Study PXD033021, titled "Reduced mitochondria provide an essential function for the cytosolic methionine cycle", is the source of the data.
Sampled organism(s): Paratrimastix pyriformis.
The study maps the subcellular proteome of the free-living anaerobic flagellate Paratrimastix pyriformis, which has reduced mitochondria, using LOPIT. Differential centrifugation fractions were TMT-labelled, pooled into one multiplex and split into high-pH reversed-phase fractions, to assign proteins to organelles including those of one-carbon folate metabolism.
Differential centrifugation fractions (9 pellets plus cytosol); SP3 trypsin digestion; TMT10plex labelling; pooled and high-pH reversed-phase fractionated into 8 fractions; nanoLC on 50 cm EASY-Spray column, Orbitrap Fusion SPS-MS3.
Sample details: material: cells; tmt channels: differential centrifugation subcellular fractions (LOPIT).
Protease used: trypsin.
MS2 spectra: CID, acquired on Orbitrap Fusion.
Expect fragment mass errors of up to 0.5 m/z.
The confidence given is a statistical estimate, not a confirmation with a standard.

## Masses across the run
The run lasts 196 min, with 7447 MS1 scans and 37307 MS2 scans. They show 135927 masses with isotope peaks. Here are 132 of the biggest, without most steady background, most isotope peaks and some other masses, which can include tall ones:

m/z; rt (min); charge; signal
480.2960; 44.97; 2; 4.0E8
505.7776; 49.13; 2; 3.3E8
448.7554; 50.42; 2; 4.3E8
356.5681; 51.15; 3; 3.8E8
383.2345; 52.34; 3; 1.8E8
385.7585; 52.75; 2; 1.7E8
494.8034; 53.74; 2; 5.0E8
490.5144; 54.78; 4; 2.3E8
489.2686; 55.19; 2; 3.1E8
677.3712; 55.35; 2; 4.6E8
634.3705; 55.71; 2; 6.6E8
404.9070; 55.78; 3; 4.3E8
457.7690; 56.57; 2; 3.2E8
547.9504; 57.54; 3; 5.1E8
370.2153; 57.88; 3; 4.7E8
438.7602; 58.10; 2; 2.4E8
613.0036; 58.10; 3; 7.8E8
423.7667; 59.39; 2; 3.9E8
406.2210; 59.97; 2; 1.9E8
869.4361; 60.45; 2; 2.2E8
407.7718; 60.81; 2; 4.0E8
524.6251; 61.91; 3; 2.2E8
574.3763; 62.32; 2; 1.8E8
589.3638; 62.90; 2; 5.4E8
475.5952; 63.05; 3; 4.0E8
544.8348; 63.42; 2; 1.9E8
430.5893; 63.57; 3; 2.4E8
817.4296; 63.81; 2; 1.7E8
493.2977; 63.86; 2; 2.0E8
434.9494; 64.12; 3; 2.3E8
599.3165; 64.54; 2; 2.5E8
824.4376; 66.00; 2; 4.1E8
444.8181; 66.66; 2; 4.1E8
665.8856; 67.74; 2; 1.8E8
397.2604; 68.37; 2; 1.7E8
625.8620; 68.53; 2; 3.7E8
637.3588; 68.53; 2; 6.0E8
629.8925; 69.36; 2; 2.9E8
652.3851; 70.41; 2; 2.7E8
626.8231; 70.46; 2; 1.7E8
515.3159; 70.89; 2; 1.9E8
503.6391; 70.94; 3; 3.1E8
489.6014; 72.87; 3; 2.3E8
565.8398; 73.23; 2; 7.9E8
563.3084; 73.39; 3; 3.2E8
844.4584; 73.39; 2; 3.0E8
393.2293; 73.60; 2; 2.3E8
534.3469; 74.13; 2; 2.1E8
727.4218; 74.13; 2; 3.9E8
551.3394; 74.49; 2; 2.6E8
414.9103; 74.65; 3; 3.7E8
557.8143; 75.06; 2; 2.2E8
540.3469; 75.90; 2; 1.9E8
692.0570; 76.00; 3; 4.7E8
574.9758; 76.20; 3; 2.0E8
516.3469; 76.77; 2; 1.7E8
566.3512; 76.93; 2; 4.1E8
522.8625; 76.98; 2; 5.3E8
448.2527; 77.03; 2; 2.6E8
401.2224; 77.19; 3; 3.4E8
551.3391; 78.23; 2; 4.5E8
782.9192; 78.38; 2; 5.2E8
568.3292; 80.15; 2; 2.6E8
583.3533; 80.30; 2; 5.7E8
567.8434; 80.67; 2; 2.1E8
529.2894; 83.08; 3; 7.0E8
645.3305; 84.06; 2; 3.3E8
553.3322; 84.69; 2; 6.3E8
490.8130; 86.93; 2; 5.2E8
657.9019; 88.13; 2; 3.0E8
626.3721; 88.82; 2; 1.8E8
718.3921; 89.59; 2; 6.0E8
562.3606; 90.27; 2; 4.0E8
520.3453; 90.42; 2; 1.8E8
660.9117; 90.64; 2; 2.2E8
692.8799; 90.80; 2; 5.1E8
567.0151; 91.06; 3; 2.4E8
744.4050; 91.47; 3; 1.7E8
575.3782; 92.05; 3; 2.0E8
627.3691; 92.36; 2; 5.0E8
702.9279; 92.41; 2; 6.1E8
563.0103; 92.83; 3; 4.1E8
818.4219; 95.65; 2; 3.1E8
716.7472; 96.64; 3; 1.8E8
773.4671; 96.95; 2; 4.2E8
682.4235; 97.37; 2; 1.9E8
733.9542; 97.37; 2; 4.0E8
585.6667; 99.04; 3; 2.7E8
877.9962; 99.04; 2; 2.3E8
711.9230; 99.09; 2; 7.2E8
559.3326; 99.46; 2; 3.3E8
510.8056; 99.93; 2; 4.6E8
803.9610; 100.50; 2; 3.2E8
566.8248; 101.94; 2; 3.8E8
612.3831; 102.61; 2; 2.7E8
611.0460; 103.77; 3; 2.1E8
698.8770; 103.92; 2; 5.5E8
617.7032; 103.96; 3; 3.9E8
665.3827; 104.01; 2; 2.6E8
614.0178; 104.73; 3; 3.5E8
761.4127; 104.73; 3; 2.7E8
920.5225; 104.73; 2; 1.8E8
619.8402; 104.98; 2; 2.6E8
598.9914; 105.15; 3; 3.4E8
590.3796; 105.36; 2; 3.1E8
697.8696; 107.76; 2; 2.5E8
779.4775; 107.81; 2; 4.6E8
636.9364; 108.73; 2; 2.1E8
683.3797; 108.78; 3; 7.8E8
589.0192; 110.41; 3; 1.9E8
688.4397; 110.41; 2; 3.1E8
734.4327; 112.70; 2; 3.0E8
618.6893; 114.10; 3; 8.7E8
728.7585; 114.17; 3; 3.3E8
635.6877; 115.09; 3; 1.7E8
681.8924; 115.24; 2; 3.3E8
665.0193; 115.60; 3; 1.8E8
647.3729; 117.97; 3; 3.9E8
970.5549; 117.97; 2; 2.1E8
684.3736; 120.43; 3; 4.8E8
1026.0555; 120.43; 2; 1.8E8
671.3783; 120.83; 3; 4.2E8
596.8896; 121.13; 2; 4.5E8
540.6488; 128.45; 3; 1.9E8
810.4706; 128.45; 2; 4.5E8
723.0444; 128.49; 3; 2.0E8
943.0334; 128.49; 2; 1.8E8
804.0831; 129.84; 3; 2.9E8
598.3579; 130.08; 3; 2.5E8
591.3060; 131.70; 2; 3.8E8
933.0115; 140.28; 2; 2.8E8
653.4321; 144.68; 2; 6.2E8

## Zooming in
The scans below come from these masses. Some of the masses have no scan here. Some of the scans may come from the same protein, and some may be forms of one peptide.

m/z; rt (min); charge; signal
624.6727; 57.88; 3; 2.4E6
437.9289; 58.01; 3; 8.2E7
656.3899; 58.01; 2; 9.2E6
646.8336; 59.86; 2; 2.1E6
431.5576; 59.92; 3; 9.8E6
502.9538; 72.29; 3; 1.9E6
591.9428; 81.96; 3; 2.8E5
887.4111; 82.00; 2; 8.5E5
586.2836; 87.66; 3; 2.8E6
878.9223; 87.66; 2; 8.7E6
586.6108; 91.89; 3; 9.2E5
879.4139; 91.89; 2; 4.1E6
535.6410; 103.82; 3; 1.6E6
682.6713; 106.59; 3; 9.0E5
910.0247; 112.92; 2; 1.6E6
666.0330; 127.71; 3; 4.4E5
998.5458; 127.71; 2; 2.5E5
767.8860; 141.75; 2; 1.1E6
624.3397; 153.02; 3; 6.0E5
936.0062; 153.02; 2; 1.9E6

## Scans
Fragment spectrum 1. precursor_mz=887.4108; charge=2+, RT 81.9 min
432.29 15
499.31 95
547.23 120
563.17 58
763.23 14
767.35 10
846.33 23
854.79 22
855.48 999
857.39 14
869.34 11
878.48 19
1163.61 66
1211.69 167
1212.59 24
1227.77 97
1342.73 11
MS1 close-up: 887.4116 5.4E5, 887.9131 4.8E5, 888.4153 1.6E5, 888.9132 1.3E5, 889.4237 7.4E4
Ions assigned: 1227.77 is y11, 432.29 is b2, 547.23 is b3, 767.35 is b5, 846.33 is b6-H2O
Possible sequences:
* [+229.1629]-MAN[+0.9840]GYPM[+15.9949]PSSYGPR 90%
Source protein: Polyadenylate-binding protein (PAPYR_3454, A0ABQ8UML7)

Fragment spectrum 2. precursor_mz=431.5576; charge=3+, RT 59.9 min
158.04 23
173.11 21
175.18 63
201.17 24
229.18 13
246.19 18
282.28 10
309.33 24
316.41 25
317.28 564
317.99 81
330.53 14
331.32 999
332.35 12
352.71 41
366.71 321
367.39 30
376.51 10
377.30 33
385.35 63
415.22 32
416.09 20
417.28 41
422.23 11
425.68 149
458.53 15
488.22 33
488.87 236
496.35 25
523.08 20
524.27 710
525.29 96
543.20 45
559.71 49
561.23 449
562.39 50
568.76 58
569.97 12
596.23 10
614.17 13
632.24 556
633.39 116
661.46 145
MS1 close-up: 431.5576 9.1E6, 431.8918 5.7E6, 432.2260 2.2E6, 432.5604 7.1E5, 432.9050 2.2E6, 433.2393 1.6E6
Ions assigned: 175.18 is y1, 317.28 is y3, 561.23 is y5, 632.24 is y6, 385.35 is y7^2+, 377.30 is b1, 661.46 is b3, 331.32 is b3^2+, 366.71 is b4^2+, 488.87 is b6^2+, 415.22 is y4-NH3, 496.35 is a2, 524.27 is b7^2+ or b2, 425.68 is p-H2O^3+, 562.39 is y5 iso1
Possible sequences:
* [+229.1629]-FFHAEDAAR 99%
Source protein: Polyadenylate-binding protein (PAPYR_3454, A0ABQ8UML7)

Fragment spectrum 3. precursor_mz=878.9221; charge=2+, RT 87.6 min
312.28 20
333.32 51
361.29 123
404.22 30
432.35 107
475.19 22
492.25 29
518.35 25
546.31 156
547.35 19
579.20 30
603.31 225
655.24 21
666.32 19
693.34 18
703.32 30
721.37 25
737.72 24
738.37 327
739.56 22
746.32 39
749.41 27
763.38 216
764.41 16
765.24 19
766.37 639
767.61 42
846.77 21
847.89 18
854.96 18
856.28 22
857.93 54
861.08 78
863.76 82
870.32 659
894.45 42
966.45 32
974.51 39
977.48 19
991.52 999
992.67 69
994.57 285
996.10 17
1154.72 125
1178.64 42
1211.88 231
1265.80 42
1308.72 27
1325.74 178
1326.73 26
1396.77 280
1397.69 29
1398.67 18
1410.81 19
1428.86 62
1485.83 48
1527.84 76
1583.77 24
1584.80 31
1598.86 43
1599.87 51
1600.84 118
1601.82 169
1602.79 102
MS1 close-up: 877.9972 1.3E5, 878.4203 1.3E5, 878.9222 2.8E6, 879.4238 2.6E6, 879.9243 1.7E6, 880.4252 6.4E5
Ions assigned: 492.25 is y4, 579.20 is y5, 666.32 is y6, 763.38 is y7, 894.45 is y8, 991.52 is y9, 1154.72 is y10, 1211.88 is y11, 1325.74 is y12, 1396.77 is y13, 361.29 is b1, 432.35 is b2, 546.31 is b3, 603.31 is b4, 766.37 is b5, 863.76 is b6, 994.57 is b7, 1178.64 is b9, 1265.80 is b10, 1428.86 is b11, 1485.83 is b12, 475.19 is y4-NH3, 746.32 is y7-NH3, 974.51 is y9-NH3, 1308.72 is y12-NH3, 749.41 is b5-NH3, 1410.81 is b11-H2O, 333.32 is a1, 404.22 is a2, 518.35 is a3, 738.37 is a5, 870.32 is p-H2O^2+, 547.35 is b3 iso1, 764.41 is y7 iso1, 992.67 is y9 iso1, 1326.73 is y12 iso1, 1397.69 is y13 iso1
Possible sequences:
* [+229.1629]-MANGYPMPSSYGPR 99%
Source protein: Polyadenylate-binding protein (PAPYR_3454, A0ABQ8UML7)

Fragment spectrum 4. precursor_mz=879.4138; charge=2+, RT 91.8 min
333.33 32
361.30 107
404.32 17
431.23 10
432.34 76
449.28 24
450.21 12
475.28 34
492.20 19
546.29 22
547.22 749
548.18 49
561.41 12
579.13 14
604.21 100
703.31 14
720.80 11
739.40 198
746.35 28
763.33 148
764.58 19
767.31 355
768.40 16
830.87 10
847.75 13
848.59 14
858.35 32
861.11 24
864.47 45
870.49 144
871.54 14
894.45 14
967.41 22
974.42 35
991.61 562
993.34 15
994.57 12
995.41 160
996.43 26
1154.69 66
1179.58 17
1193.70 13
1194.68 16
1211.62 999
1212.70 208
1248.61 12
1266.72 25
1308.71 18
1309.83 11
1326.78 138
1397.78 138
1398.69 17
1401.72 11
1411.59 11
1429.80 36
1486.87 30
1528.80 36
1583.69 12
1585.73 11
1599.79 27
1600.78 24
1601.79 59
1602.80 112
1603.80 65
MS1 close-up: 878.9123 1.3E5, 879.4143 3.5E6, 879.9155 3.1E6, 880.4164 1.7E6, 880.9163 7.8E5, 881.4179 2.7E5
Relative to scan 3, this peptide measures about 0.98 Da heavier. The peaks in common include that scan's b1, b2, y7, y9, y10 and y11.
Ions assigned: 763.33 is y7, 991.61 is y9, 1154.69 is y10, 1211.62 is y11, 1326.78 is y12, 1397.78 is y13, 361.30 is b1, 432.34 is b2, 547.22 is b3, 604.21 is b4, 767.31 is b5, 864.47 is b6, 995.41 is b7, 1266.72 is b10, 1429.80 is b11, 1486.87 is b12, 475.28 is y4-NH3, 746.35 is y7-NH3, 974.42 is y9-NH3, 333.33 is a1, 739.40 is a5, 967.41 is a7, 870.49 is p-H2O^2+, 548.18 is b3 iso1, 768.40 is b5 iso1, 996.43 is b7 iso1, 1212.70 is y11 iso1, 1398.69 is y13 iso1
Possible sequences:
* [+229.1629]-MAN[+0.9840]GYPMPSSYGPR 99%
Source protein: Polyadenylate-binding protein (PAPYR_3454, A0ABQ8UML7)

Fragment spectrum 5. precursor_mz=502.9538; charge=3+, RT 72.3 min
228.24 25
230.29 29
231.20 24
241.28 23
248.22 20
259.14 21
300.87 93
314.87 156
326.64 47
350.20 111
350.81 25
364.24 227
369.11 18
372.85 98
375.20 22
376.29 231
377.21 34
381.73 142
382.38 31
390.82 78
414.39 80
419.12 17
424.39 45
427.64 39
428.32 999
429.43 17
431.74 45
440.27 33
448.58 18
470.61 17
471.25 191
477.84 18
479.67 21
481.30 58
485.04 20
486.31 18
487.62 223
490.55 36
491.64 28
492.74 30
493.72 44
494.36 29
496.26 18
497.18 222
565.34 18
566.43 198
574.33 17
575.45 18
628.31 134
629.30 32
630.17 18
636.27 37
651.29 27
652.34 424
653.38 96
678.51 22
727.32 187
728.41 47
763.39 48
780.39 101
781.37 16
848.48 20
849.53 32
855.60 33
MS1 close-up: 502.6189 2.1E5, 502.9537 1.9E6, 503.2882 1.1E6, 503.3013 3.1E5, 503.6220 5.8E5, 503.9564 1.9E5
Ions assigned: 376.29 is y1, 652.34 is y3, 326.64 is y3^2+, 780.39 is y4, 390.82 is y4^2+, 440.27 is y5^2+, 481.30 is b3, 628.31 is b4, 314.87 is b4^2+, 727.32 is b5, 364.24 is b5^2+, 428.32 is b6^2+, 566.43 is b8^2+, 763.39 is y4-NH3, 381.73 is y4-H2O^2+, 259.14 is a1, 497.18 is p-H2O^3+, 377.21 is y1 iso1, 629.30 is b4 iso1, 653.38 is y3 iso1, 728.41 is b5 iso1, 781.37 is y4 iso1
Possible sequences:
* [+229.1629]-GHGFVQFEK[+229.1629] 99%
Source protein: Polyadenylate-binding protein (PAPYR_3454, A0ABQ8UML7)

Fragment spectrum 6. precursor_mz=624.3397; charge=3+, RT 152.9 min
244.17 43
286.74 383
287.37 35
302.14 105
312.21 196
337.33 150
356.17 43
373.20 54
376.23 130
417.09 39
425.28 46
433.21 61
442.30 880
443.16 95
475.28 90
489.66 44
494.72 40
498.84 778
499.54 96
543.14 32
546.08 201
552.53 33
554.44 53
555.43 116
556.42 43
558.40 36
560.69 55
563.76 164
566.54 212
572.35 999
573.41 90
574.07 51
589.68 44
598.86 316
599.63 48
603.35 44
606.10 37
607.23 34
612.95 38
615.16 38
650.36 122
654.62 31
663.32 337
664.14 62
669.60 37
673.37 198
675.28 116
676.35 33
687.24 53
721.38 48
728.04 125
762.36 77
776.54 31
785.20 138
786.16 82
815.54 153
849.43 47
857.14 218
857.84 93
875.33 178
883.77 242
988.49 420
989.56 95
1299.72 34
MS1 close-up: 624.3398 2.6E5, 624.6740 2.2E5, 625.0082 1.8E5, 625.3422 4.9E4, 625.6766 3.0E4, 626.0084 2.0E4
Ions assigned: 376.23 is y1, 475.28 is y2, 572.35 is y3, 286.74 is y3^2+, 673.37 is y4, 337.33 is y4^2+, 883.77 is y6, 442.30 is y6^2+, 498.84 is y7^2+, 598.86 is y9^2+, 663.32 is y10^2+, 728.04 is y11^2+, 785.20 is y12^2+, 849.43 is y13^2+, 302.14 is b2, 417.09 is b3, 546.08 is b4, 675.28 is b5, 762.36 is b6, 875.33 is b7, 988.49 is b8, 494.72 is b8^2+, 543.14 is b9^2+, 1299.72 is b11, 650.36 is b11^2+, 554.44 is y3-H2O, 776.54 is y12-H2O^2+, 555.43 is y8^2+ or y3-NH3, 573.41 is y3 iso1, 676.35 is b5 iso1, 989.56 is b8 iso1
Possible sequences:
* [+42.0106]-MQDEESLLPITPVK[+229.1629] 99%
Source protein: Aquaporin 2 (PAPYR_2906, A0ABQ8UTJ5)

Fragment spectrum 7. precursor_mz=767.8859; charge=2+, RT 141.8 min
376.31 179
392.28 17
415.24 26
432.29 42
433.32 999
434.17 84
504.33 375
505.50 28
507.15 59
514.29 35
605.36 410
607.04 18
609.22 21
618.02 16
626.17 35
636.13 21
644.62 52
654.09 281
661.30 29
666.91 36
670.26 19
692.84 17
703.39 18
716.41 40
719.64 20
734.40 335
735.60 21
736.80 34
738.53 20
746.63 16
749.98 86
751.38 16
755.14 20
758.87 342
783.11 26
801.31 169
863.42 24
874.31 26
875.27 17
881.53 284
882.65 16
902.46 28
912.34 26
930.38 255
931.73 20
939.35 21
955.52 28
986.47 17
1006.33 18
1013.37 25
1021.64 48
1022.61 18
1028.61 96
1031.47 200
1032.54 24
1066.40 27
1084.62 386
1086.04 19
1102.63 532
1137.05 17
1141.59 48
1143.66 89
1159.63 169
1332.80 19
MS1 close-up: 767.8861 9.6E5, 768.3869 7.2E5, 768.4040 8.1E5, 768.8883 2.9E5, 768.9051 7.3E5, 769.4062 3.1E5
Ions assigned: 376.31 is y1, 433.32 is y2, 504.33 is y3, 605.36 is y4, 734.40 is y5, 881.53 is y6, 1028.61 is y7, 1143.66 is y8, 654.09 is y9^2+, 507.15 is b4, 801.31 is b6, 930.38 is b7, 1031.47 is b8, 1102.63 is b9, 1159.63 is b10, 415.24 is y2-H2O, 716.41 is y5-H2O, 863.42 is y6-H2O, 432.29 is y6-H2O^2+, 912.34 is b7-H2O, 1013.37 is b8-H2O, 1141.59 is b10-H2O, 902.46 is a7, 758.87 is p-H2O^2+, 434.17 is y2 iso1, 505.50 is y3 iso1, 882.65 is y6 iso1, 1032.54 is b8 iso1
Possible sequences:
* DLYDFFETAGK[+229.1629] 99%
Source protein: Polyadenylate-binding protein (PAPYR_3454, A0ABQ8UML7)

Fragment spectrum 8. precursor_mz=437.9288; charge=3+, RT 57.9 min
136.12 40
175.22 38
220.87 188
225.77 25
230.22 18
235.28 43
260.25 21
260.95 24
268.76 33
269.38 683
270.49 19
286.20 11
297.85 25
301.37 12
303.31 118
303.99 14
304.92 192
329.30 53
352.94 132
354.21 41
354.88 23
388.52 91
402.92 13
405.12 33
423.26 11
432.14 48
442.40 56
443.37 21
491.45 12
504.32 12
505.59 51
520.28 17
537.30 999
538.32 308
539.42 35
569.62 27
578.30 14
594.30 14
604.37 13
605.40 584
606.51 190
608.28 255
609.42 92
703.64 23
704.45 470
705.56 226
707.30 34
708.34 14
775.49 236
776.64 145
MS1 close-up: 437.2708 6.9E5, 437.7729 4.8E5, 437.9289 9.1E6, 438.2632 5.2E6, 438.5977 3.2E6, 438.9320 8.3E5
Ions assigned: 175.22 is y1, 220.87 is y3^2+, 537.30 is y4, 269.38 is y4^2+, 608.28 is y5, 304.92 is y5^2+, 707.30 is y6, 354.21 is y6^2+, 329.30 is b1, 442.40 is b2, 605.40 is b3, 704.45 is b4, 352.94 is b4^2+, 775.49 is b5, 388.52 is b5^2+, 505.59 is b7^2+, 569.62 is b8^2+, 303.31 is y2 or b3^2+, 136.12 is imm Y, 443.37 is b2 iso1, 538.32 is y4 iso1, 606.51 is b3 iso1, 609.42 is y5 iso1, 705.56 is b4 iso1, 708.34 is y6 iso1, 776.64 is b5 iso1
Possible sequences:
* [+229.1629]-VLYVAPHQR 99%
Source protein: Polyadenylate-binding protein (PAPYR_3454, A0ABQ8UML7)

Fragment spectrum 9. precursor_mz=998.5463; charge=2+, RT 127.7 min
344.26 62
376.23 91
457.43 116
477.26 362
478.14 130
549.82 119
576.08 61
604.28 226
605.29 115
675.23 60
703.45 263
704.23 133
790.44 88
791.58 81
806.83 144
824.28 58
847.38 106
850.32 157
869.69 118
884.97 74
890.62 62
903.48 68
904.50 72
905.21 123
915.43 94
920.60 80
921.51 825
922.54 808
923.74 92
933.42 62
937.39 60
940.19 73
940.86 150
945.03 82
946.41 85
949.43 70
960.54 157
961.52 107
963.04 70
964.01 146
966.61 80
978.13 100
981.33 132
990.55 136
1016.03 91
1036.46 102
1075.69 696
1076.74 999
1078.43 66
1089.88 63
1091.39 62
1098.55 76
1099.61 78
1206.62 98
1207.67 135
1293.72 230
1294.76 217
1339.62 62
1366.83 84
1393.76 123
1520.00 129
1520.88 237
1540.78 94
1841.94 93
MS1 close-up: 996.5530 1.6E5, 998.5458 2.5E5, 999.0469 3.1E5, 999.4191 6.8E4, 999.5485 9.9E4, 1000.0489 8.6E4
Ions assigned: 376.23 is y1, 477.26 is y2, 824.28 is y5, 921.51 is y6, 1036.46 is y7, 1206.62 is y9, 1293.72 is y10, 344.26 is b1, 457.43 is b2, 604.28 is b3, 703.45 is b4, 790.44 is b5, 847.38 is b6, 960.54 is b7, 1075.69 is b8, 1520.00 is b12, 903.48 is y6-H2O, 904.50 is y6-NH3, 478.14 is y2 iso1, 605.29 is b3 iso1, 961.52 is b7 iso1, 1294.76 is y10 iso1
Possible sequences:
* [+229.1629]-NLFVSGLDPTMDTK[+229.1629] 99%
Source protein: Polyadenylate-binding protein (PAPYR_3454, A0ABQ8UML7)

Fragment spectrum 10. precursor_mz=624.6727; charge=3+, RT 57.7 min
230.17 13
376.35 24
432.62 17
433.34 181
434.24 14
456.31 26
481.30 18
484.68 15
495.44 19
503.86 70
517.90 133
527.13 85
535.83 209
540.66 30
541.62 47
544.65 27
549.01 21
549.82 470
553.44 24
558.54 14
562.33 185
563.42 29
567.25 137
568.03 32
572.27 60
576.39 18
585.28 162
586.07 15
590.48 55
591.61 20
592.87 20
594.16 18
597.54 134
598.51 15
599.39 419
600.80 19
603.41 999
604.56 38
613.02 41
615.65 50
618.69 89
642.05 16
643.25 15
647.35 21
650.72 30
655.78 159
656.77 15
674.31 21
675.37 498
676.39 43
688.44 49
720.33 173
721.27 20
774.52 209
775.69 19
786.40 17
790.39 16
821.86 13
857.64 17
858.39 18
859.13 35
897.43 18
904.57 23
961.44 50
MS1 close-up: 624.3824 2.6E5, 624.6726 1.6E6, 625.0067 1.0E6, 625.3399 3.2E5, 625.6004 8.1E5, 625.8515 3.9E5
Ions assigned: 376.35 is y1, 433.34 is y2, 562.33 is y3, 675.37 is y4, 774.52 is y5, 456.31 is y6^2+, 572.27 is b4, 904.57 is b7, 961.44 is b8, 549.82 is b9^2+, 599.39 is b10^2+, 655.78 is b11^2+, 720.33 is b12^2+, 618.69 is p-H2O^3+, 434.24 is y2 iso1, 563.42 is y3 iso1, 676.39 is y4 iso1, 775.69 is y5 iso1
Possible sequences:
* [+229.1629]-AAAEAM[+15.9949]NGHVLEGK[+229.1629] 99%
Source protein: Polyadenylate-binding protein (PAPYR_3454, A0ABQ8UML7)

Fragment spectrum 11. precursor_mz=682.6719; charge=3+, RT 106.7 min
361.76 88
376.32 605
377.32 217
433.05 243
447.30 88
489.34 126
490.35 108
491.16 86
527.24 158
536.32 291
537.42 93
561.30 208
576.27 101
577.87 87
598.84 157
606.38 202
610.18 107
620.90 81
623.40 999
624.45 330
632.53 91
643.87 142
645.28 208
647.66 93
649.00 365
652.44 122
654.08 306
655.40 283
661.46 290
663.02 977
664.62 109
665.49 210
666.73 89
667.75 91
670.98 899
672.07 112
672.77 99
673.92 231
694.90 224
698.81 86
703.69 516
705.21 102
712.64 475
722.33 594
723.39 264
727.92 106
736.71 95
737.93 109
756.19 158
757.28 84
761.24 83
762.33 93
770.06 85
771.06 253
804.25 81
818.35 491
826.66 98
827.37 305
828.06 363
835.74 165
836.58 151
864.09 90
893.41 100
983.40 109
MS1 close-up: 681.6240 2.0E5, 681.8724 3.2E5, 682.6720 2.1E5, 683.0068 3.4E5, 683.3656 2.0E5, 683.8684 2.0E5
Ions assigned: 376.32 is y1, 536.32 is y2, 623.40 is y3, 722.33 is y4, 705.21 is b6, 893.41 is b8, 447.30 is b8^2+, 663.02 is b12^2+, 712.64 is b13^2+, 756.19 is b14^2+, 606.38 is b11^2+ or y3-NH3, 377.32 is y1 iso1, 537.42 is y2 iso1, 624.45 is y3 iso1, 723.39 is y4 iso1
Possible sequences:
* GFHDTFSTFGNIVSC[+57.0215]K[+229.1629] 75%
Source protein: Polyadenylate-binding protein (PAPYR_3454, A0ABQ8UML7), if the peptide is right

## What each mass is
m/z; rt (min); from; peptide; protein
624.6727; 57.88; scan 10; [+229.1629]-AAAEAM[+15.9949]NGHVLEGK[+229.1629]; Polyadenylate-binding protein (A0ABQ8UML7)
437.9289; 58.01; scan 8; [+229.1629]-VLYVAPHQR; Polyadenylate-binding protein (A0ABQ8UML7)
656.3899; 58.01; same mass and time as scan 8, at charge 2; [+229.1629]-VLYVAPHQR; Polyadenylate-binding protein (A0ABQ8UML7)
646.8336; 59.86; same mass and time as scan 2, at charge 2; [+229.1629]-FFHAEDAAR; Polyadenylate-binding protein (A0ABQ8UML7)
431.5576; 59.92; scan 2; [+229.1629]-FFHAEDAAR; Polyadenylate-binding protein (A0ABQ8UML7)
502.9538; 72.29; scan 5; [+229.1629]-GHGFVQFEK[+229.1629]; Polyadenylate-binding protein (A0ABQ8UML7)
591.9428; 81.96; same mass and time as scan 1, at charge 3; [+229.1629]-MAN[+0.9840]GYPM[+15.9949]PSSYGPR; Polyadenylate-binding protein (A0ABQ8UML7)
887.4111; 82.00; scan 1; [+229.1629]-MAN[+0.9840]GYPM[+15.9949]PSSYGPR; Polyadenylate-binding protein (A0ABQ8UML7)
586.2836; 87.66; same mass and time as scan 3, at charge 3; [+229.1629]-MANGYPMPSSYGPR; Polyadenylate-binding protein (A0ABQ8UML7)
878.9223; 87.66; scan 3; [+229.1629]-MANGYPMPSSYGPR; Polyadenylate-binding protein (A0ABQ8UML7)
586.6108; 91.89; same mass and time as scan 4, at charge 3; [+229.1629]-MAN[+0.9840]GYPMPSSYGPR; Polyadenylate-binding protein (A0ABQ8UML7)
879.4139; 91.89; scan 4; [+229.1629]-MAN[+0.9840]GYPMPSSYGPR; Polyadenylate-binding protein (A0ABQ8UML7)
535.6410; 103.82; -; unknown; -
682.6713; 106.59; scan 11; GFHDTFSTFGNIVSC[+57.0215]K[+229.1629] (uncertain); Polyadenylate-binding protein (A0ABQ8UML7), if the peptide is right
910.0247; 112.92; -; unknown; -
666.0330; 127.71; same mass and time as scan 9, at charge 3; [+229.1629]-NLFVSGLDPTMDTK[+229.1629]; Polyadenylate-binding protein (A0ABQ8UML7)
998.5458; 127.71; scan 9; [+229.1629]-NLFVSGLDPTMDTK[+229.1629]; Polyadenylate-binding protein (A0ABQ8UML7)
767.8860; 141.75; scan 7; DLYDFFETAGK[+229.1629]; Polyadenylate-binding protein (A0ABQ8UML7)
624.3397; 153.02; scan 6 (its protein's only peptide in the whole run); [+42.0106]-MQDEESLLPITPVK[+229.1629]; Aquaporin 2 (A0ABQ8UTJ5) (rests on one peptide)
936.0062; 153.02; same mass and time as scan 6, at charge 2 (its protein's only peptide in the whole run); [+42.0106]-MQDEESLLPITPVK[+229.1629]; Aquaporin 2 (A0ABQ8UTJ5) (rests on one peptide)

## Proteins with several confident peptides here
- Scans 1, 2, 3, 4, 5, 7, 8, 9 and 10: 7 peptides of Polyadenylate-binding protein (PAPYR_3454, A0ABQ8UML7). These scans cover residues 552-562, 585-593, 626-639, 666-674, 768-781, 877-885 and 901-914 of its 1102 residues. Scan 11 may belong here too.